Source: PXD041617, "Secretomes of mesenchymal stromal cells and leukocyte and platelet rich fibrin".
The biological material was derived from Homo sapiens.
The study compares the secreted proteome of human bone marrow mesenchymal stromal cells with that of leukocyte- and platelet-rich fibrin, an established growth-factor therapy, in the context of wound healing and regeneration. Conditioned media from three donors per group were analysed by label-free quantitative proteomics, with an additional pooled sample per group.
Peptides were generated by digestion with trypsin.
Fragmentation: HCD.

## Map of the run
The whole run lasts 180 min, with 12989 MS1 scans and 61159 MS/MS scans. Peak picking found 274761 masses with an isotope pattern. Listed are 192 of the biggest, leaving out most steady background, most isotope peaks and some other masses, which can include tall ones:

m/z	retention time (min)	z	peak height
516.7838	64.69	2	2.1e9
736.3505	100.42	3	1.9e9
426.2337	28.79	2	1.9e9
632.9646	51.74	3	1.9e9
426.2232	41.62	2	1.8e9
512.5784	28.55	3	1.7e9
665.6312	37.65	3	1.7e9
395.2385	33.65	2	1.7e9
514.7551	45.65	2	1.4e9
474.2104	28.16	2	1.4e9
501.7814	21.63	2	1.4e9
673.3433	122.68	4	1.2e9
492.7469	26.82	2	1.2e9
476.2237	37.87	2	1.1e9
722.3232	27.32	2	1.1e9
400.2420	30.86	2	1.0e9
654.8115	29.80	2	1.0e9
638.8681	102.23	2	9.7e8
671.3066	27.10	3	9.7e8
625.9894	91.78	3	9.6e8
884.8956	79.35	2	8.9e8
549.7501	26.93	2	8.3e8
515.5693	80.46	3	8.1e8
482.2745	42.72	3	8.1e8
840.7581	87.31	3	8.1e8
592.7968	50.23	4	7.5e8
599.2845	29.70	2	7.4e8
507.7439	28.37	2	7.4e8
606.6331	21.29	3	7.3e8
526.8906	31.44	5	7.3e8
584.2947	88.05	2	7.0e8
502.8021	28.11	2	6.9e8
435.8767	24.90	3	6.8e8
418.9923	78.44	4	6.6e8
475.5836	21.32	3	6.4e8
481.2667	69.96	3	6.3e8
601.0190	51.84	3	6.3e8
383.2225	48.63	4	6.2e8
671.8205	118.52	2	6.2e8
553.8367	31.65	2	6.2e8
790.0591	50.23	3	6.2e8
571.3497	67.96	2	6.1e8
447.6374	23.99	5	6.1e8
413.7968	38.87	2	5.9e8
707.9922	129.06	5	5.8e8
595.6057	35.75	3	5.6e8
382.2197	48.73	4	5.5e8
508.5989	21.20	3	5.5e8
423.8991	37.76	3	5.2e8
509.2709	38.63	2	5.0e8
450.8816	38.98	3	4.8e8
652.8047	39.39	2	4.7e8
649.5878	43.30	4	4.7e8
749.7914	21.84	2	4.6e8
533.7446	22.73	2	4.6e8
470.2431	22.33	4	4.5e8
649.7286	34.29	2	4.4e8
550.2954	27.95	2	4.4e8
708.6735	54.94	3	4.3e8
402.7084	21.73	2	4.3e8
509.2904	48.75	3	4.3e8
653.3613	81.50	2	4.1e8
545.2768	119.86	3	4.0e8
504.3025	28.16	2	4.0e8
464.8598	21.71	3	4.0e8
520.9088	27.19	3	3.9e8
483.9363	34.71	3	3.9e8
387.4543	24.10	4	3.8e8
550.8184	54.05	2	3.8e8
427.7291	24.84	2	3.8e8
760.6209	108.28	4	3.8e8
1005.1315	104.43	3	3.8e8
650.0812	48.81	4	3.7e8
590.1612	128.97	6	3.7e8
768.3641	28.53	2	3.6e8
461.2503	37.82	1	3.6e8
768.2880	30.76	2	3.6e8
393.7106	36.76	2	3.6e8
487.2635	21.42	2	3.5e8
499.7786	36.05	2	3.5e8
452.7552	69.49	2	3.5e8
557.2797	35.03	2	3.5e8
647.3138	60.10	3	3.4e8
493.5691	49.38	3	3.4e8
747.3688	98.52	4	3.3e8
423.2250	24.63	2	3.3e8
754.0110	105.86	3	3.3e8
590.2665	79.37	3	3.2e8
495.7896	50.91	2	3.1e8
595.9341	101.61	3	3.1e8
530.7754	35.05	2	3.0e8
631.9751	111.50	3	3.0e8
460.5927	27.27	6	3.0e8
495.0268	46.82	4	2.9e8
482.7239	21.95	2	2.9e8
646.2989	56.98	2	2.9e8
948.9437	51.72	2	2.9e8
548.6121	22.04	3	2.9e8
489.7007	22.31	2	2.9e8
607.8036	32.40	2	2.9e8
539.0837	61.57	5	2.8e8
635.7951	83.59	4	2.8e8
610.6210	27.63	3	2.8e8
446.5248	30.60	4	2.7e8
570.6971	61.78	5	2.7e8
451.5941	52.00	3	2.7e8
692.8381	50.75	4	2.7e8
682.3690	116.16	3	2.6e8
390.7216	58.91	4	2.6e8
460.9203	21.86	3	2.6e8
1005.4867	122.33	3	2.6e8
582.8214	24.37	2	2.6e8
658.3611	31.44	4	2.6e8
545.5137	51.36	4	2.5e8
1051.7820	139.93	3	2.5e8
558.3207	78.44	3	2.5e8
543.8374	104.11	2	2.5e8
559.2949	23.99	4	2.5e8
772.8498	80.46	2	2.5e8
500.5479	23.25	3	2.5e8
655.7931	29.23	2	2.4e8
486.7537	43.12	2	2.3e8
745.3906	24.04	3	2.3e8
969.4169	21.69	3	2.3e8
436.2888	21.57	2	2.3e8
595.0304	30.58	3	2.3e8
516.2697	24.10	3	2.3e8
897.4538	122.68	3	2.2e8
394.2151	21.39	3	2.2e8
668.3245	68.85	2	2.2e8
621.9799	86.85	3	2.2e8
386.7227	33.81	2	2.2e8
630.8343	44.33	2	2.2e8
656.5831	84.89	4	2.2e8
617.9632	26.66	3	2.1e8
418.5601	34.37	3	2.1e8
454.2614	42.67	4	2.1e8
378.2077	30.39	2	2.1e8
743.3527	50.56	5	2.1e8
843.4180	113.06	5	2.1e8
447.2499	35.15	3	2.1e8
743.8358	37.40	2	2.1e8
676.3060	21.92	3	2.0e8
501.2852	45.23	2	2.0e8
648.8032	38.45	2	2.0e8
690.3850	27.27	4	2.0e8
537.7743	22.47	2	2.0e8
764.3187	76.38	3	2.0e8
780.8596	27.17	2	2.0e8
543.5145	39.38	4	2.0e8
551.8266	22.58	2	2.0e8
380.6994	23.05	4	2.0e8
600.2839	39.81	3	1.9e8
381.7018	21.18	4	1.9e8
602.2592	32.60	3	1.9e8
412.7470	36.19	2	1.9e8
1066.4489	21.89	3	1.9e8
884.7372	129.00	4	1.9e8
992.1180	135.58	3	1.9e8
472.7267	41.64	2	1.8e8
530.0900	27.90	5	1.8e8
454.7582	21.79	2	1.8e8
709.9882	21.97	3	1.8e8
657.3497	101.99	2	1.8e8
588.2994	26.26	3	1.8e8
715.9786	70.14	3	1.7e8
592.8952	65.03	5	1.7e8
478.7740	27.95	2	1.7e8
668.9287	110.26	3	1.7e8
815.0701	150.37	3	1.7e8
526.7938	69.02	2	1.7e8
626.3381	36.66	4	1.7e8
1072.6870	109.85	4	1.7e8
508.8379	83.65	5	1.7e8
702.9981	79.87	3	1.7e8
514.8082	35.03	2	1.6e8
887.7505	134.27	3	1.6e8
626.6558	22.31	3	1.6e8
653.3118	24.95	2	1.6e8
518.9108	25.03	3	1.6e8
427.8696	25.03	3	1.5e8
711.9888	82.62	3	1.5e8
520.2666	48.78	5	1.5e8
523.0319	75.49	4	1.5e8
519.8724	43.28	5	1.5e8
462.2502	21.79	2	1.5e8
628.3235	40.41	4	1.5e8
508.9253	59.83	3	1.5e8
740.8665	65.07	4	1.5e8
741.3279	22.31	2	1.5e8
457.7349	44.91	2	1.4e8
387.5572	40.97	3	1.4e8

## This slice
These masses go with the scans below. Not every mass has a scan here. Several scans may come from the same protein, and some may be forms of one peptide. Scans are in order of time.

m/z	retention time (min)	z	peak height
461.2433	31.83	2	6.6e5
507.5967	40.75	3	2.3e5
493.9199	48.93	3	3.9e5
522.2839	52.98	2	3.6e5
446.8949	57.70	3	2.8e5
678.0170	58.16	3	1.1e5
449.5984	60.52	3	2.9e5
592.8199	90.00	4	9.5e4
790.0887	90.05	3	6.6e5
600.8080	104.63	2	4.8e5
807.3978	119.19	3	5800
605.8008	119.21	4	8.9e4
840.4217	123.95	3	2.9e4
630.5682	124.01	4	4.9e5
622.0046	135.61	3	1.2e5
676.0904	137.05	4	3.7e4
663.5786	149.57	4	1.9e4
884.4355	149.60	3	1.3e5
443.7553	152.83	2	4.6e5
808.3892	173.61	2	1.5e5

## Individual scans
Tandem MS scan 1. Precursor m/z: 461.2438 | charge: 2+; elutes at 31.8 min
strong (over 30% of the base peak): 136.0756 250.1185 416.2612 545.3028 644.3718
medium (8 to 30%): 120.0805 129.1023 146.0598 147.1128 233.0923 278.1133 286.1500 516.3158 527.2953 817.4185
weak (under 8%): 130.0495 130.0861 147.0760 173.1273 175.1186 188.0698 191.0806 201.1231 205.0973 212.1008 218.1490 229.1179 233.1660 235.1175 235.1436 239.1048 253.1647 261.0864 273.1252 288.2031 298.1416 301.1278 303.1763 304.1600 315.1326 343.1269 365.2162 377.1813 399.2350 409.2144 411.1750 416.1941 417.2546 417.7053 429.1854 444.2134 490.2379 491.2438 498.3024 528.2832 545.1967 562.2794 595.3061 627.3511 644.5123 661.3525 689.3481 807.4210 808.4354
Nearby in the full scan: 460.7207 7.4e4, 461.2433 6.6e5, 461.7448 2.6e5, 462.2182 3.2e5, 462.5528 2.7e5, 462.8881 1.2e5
Matched peaks: y1 147.0760, y2 303.1763, y3 416.2612, y4 545.3028, y5 644.3718, b2 278.1133, b3 377.1813, y1-NH3 130.0495, y2-NH3 286.1500, y3-NH3 399.2350, y4-H2O 527.2953, y5-NH3 627.3511, b2-NH3 261.0864, a2 250.1185, int(VE-CO) 201.1231, int(VE) 229.1179, int(VELR) 498.3024, imm. Y 136.0756
Best match: NYVELRQ, probability 99%
From: Src substrate cortactin (CTTN, Q14247)

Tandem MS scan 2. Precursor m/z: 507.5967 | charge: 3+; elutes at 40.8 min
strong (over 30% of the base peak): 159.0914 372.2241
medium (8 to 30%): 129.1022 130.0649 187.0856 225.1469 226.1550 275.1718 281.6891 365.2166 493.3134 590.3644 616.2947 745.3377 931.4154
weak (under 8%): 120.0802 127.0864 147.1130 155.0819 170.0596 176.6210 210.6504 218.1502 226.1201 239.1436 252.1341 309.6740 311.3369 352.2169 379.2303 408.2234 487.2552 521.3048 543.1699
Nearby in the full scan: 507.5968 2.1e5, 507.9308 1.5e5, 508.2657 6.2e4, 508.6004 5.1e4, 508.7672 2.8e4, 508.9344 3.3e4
Matched peaks: y1 147.1130, y2 218.1502, y3 275.1718, y4 372.2241, y5 487.2552, y6 616.2947, y7 745.3377, y8 931.4154, b2 226.1550, b5++ 239.1436, b6 590.3644, y1-H2O 129.1022, int(GP-CO) 127.0864, int(GP) 155.0819, int(PGA) 226.1201, int(GPP) 252.1341, int(GPPL) 365.2166, imm. W 159.0914
Best match: PKGPPLWEEDPGAK, probability 99%
From: Protein disulfide-isomerase A5 (PDIA5, Q14554)

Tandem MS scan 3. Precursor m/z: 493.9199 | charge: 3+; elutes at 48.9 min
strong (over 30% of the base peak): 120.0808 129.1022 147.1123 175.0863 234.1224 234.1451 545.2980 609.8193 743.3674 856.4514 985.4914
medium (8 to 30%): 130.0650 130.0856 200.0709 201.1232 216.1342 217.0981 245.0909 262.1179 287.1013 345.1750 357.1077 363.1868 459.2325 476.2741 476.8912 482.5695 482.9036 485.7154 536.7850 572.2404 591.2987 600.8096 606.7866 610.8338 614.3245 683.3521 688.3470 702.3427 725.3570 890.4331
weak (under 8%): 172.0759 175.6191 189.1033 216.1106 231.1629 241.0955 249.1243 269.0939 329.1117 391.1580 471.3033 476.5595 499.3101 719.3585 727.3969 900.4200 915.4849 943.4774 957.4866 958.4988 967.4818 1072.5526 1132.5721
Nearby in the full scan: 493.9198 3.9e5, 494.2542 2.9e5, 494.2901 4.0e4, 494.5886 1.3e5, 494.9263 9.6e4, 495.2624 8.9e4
Matched peaks: y1 147.1123, y2 234.1451, y3 363.1868, y4 476.2741, y5 591.2987, y6 719.3585, y9++ 545.2980, y10++ 609.8193, y11++ 683.3521, b2 262.1179, b3 391.1580, y1-H2O 129.1022, y1-NH3 130.0856, y2-H2O 216.1342, y3-H2O 345.1750, y9-NH3 1072.5526, y9-NH3++ 536.7850, y10-H2O++ 600.8096, b2-NH3 245.0909, a2 234.1224, imm. F 120.0808
Best match: NFETRLQDIESK, probability 99%
From: Multimerin-1 (MMRN1, Q13201)

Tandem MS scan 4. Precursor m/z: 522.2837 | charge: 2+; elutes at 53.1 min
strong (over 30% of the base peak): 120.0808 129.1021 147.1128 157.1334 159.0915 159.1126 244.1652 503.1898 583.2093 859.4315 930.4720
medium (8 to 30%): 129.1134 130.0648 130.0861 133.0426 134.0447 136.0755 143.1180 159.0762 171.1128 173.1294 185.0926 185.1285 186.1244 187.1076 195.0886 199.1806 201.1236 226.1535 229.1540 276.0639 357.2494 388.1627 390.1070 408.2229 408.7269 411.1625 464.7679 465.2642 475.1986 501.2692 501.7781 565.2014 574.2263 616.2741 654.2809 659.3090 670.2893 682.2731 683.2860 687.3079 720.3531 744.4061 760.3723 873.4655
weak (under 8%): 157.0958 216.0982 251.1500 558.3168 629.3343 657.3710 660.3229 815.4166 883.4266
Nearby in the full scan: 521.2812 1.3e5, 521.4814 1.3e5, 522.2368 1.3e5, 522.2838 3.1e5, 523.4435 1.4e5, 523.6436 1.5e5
Matched peaks: y1 147.1128, y2 244.1652, y3 357.2494, y6 744.4061, y7 859.4315, y8 930.4720, b2 185.1285, b5 574.2263, b6 687.3079, y1-H2O 129.1021, y1-NH3 130.0861, y2-H2O 226.1535, b6-NH3 670.2893, a2 157.1334, int(C(+57.02)NL) 388.1627, int(DC(+57.02)N) 390.1070, int(DC(+57.02)NL) 503.1898, imm. C(cam) 133.0426
Best match: LADC(+57.02)NLLPK, probability 99%
From: Chloride intracellular channel protein 1 (CLIC1, O00299) (or a close relative)

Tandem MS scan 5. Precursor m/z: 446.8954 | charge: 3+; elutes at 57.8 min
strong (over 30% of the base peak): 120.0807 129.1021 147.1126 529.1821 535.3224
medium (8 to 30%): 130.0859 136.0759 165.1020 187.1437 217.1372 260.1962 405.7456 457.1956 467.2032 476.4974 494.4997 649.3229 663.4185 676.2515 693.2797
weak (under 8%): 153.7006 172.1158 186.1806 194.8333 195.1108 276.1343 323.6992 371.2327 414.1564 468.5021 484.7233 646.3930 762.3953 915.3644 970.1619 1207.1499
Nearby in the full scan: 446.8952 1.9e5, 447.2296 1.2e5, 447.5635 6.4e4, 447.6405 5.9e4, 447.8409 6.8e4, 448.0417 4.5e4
Matched peaks: y1 147.1126, y2 260.1962, y4 535.3224, y5 663.4185, y6++ 405.7456, b3 414.1564, b4 529.1821, b5 676.2515, y1-H2O 129.1021, y1-NH3 130.0859, y3-NH3 371.2327, y5-NH3 646.3930, y5-NH3++ 323.6992, b7-H2O++ 467.2032, int(FQ) 276.1343, imm. F 120.0807
Best match: C(+57.02)RN(-17.03)DFKFQLK, probability 40%
From: Multimerin-1 (MMRN1, Q13201), if the peptide is right

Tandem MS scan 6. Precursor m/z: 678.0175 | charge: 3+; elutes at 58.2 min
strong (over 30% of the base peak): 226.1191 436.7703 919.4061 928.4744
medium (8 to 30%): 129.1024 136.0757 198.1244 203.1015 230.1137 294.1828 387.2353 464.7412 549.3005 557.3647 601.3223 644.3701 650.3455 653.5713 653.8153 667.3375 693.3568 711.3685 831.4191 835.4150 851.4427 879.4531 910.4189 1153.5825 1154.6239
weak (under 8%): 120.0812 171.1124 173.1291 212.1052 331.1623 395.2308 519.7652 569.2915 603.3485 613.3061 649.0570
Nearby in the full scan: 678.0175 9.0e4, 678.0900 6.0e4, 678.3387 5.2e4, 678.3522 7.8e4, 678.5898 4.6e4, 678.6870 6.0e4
Matched peaks: y2 203.1015, y5 601.3223, y7 831.4191, y8 928.4744, y8++ 464.7412, y10 1153.5825, y16++ 851.4427, b2 230.1137, b3 331.1623, b7 711.3685, b9 879.4531, y9-H2O++ 519.7652, b2-H2O 212.1052, b7-H2O 693.3568, int(PPV) 294.1828, int(TPPV) 395.2308, int(PPVSPA) 549.3005
Best match: TQTPPVSPAPQPTEERLPS, probability 90%
From: Src substrate cortactin (CTTN, Q14247)

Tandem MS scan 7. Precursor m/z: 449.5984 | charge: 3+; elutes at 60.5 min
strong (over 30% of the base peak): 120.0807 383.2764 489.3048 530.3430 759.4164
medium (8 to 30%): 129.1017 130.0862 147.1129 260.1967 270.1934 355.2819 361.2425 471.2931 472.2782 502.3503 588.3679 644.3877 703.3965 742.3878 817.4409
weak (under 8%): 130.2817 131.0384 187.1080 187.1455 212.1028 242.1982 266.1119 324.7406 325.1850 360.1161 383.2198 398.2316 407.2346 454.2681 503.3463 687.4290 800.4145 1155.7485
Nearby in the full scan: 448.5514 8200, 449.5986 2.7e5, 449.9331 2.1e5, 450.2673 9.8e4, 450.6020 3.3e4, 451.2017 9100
Matched peaks: y1 147.1129, y2 260.1967, y3 361.2425, y4 489.3048, y5 588.3679, y6 703.3965, y7 817.4409, b2 270.1934, b3 383.2764, b4 530.3430, b5 644.3877, b6 759.4164, y1-H2O 129.1017, y1-NH3 130.0862, y4-H2O 471.2931, y4-NH3 472.2782, y7-NH3 800.4145, b6-NH3 742.3878, a2 242.1982, a3 355.2819, a4 502.3503, imm. F 120.0807
Best match: RLLFNDVQTLK, probability 99%
From: Plectin (PLEC, Q15149)

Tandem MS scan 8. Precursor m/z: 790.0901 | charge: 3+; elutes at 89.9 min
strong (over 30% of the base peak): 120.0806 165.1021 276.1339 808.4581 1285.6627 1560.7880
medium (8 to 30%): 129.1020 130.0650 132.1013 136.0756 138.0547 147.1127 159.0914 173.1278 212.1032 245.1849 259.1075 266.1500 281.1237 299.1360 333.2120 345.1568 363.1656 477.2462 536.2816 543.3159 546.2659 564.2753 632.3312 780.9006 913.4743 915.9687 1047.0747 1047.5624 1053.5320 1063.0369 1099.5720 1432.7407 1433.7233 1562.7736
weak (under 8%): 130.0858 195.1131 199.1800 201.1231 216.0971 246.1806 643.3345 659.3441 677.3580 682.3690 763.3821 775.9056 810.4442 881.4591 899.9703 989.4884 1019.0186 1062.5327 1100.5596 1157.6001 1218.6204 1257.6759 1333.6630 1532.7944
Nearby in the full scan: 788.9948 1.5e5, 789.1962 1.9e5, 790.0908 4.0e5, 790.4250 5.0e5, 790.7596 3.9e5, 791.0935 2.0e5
Matched peaks: y1 132.1013, y2 245.1849, y5 543.3159, y8 808.4581, y19++ 1047.0747, b2 276.1339, b3 363.1656, b12 1432.7407, b13 1560.7880, b13++ 780.9006, b16++ 913.4743, b18++ 1019.0186, b19++ 1062.5327, y11-NH3 1157.6001, y12-NH3 1285.6627, y12-NH3++ 643.3345, b2-NH3 259.1075, b3-H2O 345.1568, b19-H2O++ 1053.5320, a13 1532.7944, int(TV-CO) 173.1278, int(PP) 195.1131, int(TV) 201.1231, int(PN) 212.1032, int(QS) 216.0971, int(PPA) 266.1500, int(PNS-H2O) 281.1237, int(PNS) 299.1360, int(PPAPN) 477.2462, int(PPAPNS) 564.2753, imm. F 120.0806, b19++ 13C 1063.0369
Best match: FQSVFTVTRQTHQPPAPNSLI, probability 90%
From: Complement C1q subcomponent subunit C (C1QC, P02747)

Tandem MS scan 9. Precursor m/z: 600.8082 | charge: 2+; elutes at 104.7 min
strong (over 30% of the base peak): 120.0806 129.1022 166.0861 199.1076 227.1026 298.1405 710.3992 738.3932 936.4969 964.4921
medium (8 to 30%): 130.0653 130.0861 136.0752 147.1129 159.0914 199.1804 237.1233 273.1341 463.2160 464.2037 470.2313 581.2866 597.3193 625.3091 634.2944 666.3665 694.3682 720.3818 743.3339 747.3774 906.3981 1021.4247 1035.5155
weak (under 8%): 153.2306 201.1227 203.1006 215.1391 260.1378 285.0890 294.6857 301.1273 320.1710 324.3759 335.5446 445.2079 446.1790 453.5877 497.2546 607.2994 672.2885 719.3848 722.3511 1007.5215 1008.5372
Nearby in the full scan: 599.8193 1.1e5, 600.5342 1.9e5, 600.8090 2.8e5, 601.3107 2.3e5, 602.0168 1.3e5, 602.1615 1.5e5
Matched peaks: y1 166.0861, y2 237.1233, y4 463.2160, b2 320.1710, b5 625.3091, b6 738.3932, b8 964.4921, b9 1035.5155, y4-H2O 445.2079, b5-H2O 607.2994, b6-H2O 720.3818, a6 710.3992, a8 936.4969, int(PE-CO) 199.1076, int(TI) 215.1391, int(PE) 227.1026, int(PEA) 298.1405, imm. F 120.0806, imm. Y 136.0752
Best match: YRGFTIPEAF, probability 99%
From: Chloride intracellular channel protein 1 (CLIC1, O00299)

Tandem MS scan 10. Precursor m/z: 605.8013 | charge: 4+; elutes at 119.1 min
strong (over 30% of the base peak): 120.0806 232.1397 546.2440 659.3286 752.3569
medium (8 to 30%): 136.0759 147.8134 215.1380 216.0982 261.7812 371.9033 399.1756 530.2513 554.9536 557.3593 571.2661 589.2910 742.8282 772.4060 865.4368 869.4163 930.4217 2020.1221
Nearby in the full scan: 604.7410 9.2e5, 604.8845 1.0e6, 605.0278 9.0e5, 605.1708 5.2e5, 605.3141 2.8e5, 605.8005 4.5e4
Matched peaks: y2 232.1397, y5 589.2910, y6 752.3569, y7 865.4368, b3 399.1756, b4 546.2440, b5 659.3286, b6 772.4060, imm. F 120.0806, imm. Y 136.0759
Best match: NFHFILFNNVDGHLYELDGR, probability 90%
From: Ubiquitin carboxyl-terminal hydrolase isozyme L1 (UCHL1, P09936)

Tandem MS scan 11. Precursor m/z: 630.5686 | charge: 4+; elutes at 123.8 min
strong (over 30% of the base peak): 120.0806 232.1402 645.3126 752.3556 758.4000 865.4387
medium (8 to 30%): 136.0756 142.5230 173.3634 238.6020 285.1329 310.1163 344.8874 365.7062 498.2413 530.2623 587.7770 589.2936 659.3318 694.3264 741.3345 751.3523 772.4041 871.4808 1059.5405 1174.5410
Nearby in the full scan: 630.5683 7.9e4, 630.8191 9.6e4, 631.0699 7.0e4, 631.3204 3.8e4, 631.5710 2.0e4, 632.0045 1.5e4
Relative to scan 10, this peptide measures about 99.07 Da heavier. The peaks in common include that scan's y2, y5, y6 and y7. Shifted by that mass: that scan's b3 to 498.2413 (b4 here), b4 to 645.3126 (b5 here), b5 to 758.4000 (b6 here), b6 to 871.4808 (b7 here).
Matched peaks: y2 232.1402, y5 589.2936, y6 752.3556, y7 865.4387, y9++ 530.2623, y10 1174.5410, y10++ 587.7770, y12++ 694.3264, y13++ 751.3523, b4 498.2413, b5 645.3126, b6 758.4000, b7 871.4808, int(FH) 285.1329, int(DGH) 310.1163, imm. F 120.0806, imm. Y 136.0756
Best match: VNFHFILFNNVDGHLYELDGR, probability 99%
From: Ubiquitin carboxyl-terminal hydrolase isozyme L1 (UCHL1, P09936)

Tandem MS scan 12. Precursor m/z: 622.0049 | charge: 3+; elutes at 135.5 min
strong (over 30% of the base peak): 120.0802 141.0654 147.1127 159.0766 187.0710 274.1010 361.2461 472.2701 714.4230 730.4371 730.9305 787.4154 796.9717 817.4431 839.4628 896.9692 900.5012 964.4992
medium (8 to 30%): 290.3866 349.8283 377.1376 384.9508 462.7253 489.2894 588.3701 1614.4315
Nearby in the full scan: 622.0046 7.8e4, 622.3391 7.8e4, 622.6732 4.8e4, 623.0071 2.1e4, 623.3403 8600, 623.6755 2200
Relative to scan 7, this peptide measures about 517.22 Da heavier. The peaks in common include scan 7's y1, y3, y5 and y7. Moved by the same mass: that scan's b2 to 787.4154 (b7 here), b3 to 900.5012 (b8 here).
Matched peaks: y1 147.1127, y3 361.2461, y5 588.3701, y7 817.4431, y8 964.4992, y12++ 730.4371, y14++ 839.4628, y15++ 896.9692, b2 187.0710, b3 274.1010, b7 787.4154, b8 900.5012, y4-NH3 472.2701, a2 159.0766, imm. F 120.0802
Best match: ADSMIRLLFNDVQTLK, probability 99%
From: Plectin (PLEC, Q15149)

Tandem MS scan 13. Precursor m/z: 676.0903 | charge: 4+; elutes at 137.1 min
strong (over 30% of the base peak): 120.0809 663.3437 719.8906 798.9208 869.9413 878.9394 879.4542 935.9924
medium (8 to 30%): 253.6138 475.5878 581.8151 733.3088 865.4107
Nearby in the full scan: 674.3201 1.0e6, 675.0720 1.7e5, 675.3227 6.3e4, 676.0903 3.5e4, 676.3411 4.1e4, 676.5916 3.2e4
Matched peaks: y10++ 581.8151, y11++ 663.3437, y12++ 719.8906, y14++ 798.9208, y15++ 878.9394, b7 733.3088, y15-H2O++ 869.9413, imm. F 120.0809
Best match: ENAEAAFVIC(+57.02)GTLYVVYNTRPASR, probability 90%
From: Olfactomedin-like protein 3 (OLFML3, Q9NRN5)

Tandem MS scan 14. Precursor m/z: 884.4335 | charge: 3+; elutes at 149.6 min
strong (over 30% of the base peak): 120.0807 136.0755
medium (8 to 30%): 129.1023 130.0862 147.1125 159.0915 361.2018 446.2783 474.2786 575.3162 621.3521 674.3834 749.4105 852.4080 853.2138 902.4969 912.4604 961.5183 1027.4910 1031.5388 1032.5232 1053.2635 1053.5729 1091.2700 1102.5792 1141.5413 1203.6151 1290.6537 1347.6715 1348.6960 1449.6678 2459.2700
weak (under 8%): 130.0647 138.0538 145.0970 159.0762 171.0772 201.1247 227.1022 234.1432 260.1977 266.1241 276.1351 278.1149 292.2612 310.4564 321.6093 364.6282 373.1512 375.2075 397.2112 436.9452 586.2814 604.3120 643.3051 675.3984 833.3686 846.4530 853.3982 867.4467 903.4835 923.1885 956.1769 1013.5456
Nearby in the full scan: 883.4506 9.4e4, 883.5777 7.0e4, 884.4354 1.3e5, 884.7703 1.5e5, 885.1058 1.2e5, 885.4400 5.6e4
Matched peaks: y1 147.1125, y2 260.1977, y3 446.2783, y4 575.3162, y5 674.3834, y7 902.4969, y8 1031.5388, y9 1102.5792, y10 1203.6151, y11 1290.6537, y12 1347.6715, b3 361.2018, b4 474.2786, b5 621.3521, b6 749.4105, b6++ 375.2075, b7 912.4604, b8 1027.4910, b9 1141.5413, y1-H2O 129.1023, y1-NH3 130.0862, y8-H2O 1013.5456, int(FQ) 276.1351, int(NY) 278.1149, imm. F 120.0807, imm. Y 136.0755, imm. W 159.0915
Best match: GRFLFQYDNYGSTAEDIVEWLK, probability 99%
From: Protein disulfide-isomerase A5 (PDIA5, Q14554)

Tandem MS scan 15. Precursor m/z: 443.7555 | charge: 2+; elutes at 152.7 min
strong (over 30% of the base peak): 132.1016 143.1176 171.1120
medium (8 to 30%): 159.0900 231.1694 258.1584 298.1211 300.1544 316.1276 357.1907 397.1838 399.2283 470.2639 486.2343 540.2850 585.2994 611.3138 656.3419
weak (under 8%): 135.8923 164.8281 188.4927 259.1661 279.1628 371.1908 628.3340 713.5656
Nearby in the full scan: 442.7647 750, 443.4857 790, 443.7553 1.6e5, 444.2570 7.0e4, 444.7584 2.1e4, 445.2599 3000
Matched peaks: y1 132.1016, y2 231.1694, b2 171.1120, b3 300.1544, b4 486.2343, b5 585.2994, b6 656.3419, a2 143.1176, int(EW) 316.1276, int(WVA) 357.1907, imm. W 159.0900
Best match: GLEWVAVI, probability 99%
From: Immunoglobulin heavy variable 3-30-5 (IGHV3-30-5, P0DP03) (or a close relative)

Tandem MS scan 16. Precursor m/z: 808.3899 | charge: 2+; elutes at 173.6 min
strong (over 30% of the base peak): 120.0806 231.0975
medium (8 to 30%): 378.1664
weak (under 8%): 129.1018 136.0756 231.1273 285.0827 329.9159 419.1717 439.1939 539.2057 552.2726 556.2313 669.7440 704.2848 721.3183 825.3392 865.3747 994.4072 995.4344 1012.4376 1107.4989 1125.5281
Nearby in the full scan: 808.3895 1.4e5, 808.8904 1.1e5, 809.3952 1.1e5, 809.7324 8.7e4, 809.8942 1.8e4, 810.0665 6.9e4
Matched peaks: y2 231.0975, y3 378.1664, b7 721.3183, b9 865.3747, b10 1012.4376, b11 1125.5281, b6-H2O 556.2313, b7-NH3 704.2848, b11-H2O 1107.4989, imm. F 120.0806
Best match: QGSDSVFSGFLLFPD, probability 90%
From: Complement C1q subcomponent subunit C (C1QC, P02747)

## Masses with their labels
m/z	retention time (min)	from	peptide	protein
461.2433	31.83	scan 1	NYVELRQ	CTTN
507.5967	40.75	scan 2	PKGPPLWEEDPGAK	PDIA5
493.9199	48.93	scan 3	NFETRLQDIESK	MMRN1
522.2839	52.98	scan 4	LADC(+57.02)NLLPK	CLIC1 (or a close relative)
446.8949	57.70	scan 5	C(+57.02)RN(-17.03)DFKFQLK (only a guess)	MMRN1, if the peptide is right
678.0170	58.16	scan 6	TQTPPVSPAPQPTEERLPS	CTTN
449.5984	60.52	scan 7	RLLFNDVQTLK	PLEC
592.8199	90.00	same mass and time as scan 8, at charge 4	FQSVFTVTRQTHQPPAPNSLI	C1QC
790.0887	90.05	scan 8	FQSVFTVTRQTHQPPAPNSLI	C1QC
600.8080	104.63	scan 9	YRGFTIPEAF	CLIC1
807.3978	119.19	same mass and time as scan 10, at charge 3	NFHFILFNNVDGHLYELDGR	UCHL1
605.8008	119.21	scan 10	NFHFILFNNVDGHLYELDGR	UCHL1
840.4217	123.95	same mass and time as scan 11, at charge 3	VNFHFILFNNVDGHLYELDGR	UCHL1
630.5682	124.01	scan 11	VNFHFILFNNVDGHLYELDGR	UCHL1
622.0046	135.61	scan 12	ADSMIRLLFNDVQTLK	PLEC
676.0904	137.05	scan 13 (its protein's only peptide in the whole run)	ENAEAAFVIC(+57.02)GTLYVVYNTRPASR	OLFML3 (rests on one peptide)
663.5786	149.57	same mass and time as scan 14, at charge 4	GRFLFQYDNYGSTAEDIVEWLK	PDIA5
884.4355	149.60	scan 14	GRFLFQYDNYGSTAEDIVEWLK	PDIA5
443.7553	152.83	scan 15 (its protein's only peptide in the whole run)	GLEWVAVI	IGHV3-30-5 (or a close relative) (rests on one peptide)
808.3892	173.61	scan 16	QGSDSVFSGFLLFPD	C1QC

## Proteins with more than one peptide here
- Scans 1 and 6: 2 peptides of Src substrate cortactin (CTTN, Q14247). These scans cover residues 399-417 and 544-550 of its 550 residues.
- Scans 2 and 14: 2 peptides of Protein disulfide-isomerase A5 (PDIA5, Q14554). These scans cover residues 138-151 and 236-257 of its 519 residues.
- Scans 4 and 9: 2 peptides of Chloride intracellular channel protein 1 (CLIC1, O00299). These scans cover residues 175-183 and 194-203 of its 241 residues. 1 of the peptides could also come from a close relative.
- Scans 7 and 12: 2 peptides of Plectin (PLEC, Q15149). These scans cover residues 582-597 of its 4684 residues.
- Scans 8 and 16: 2 peptides of Complement C1q subcomponent subunit C (C1QC, P02747). These scans cover residues 118-138 and 231-245 of its 245 residues.
- Scans 10 and 11: 2 peptides of Ubiquitin carboxyl-terminal hydrolase isozyme L1 (UCHL1, P09936). These scans cover residues 158-178 of its 223 residues.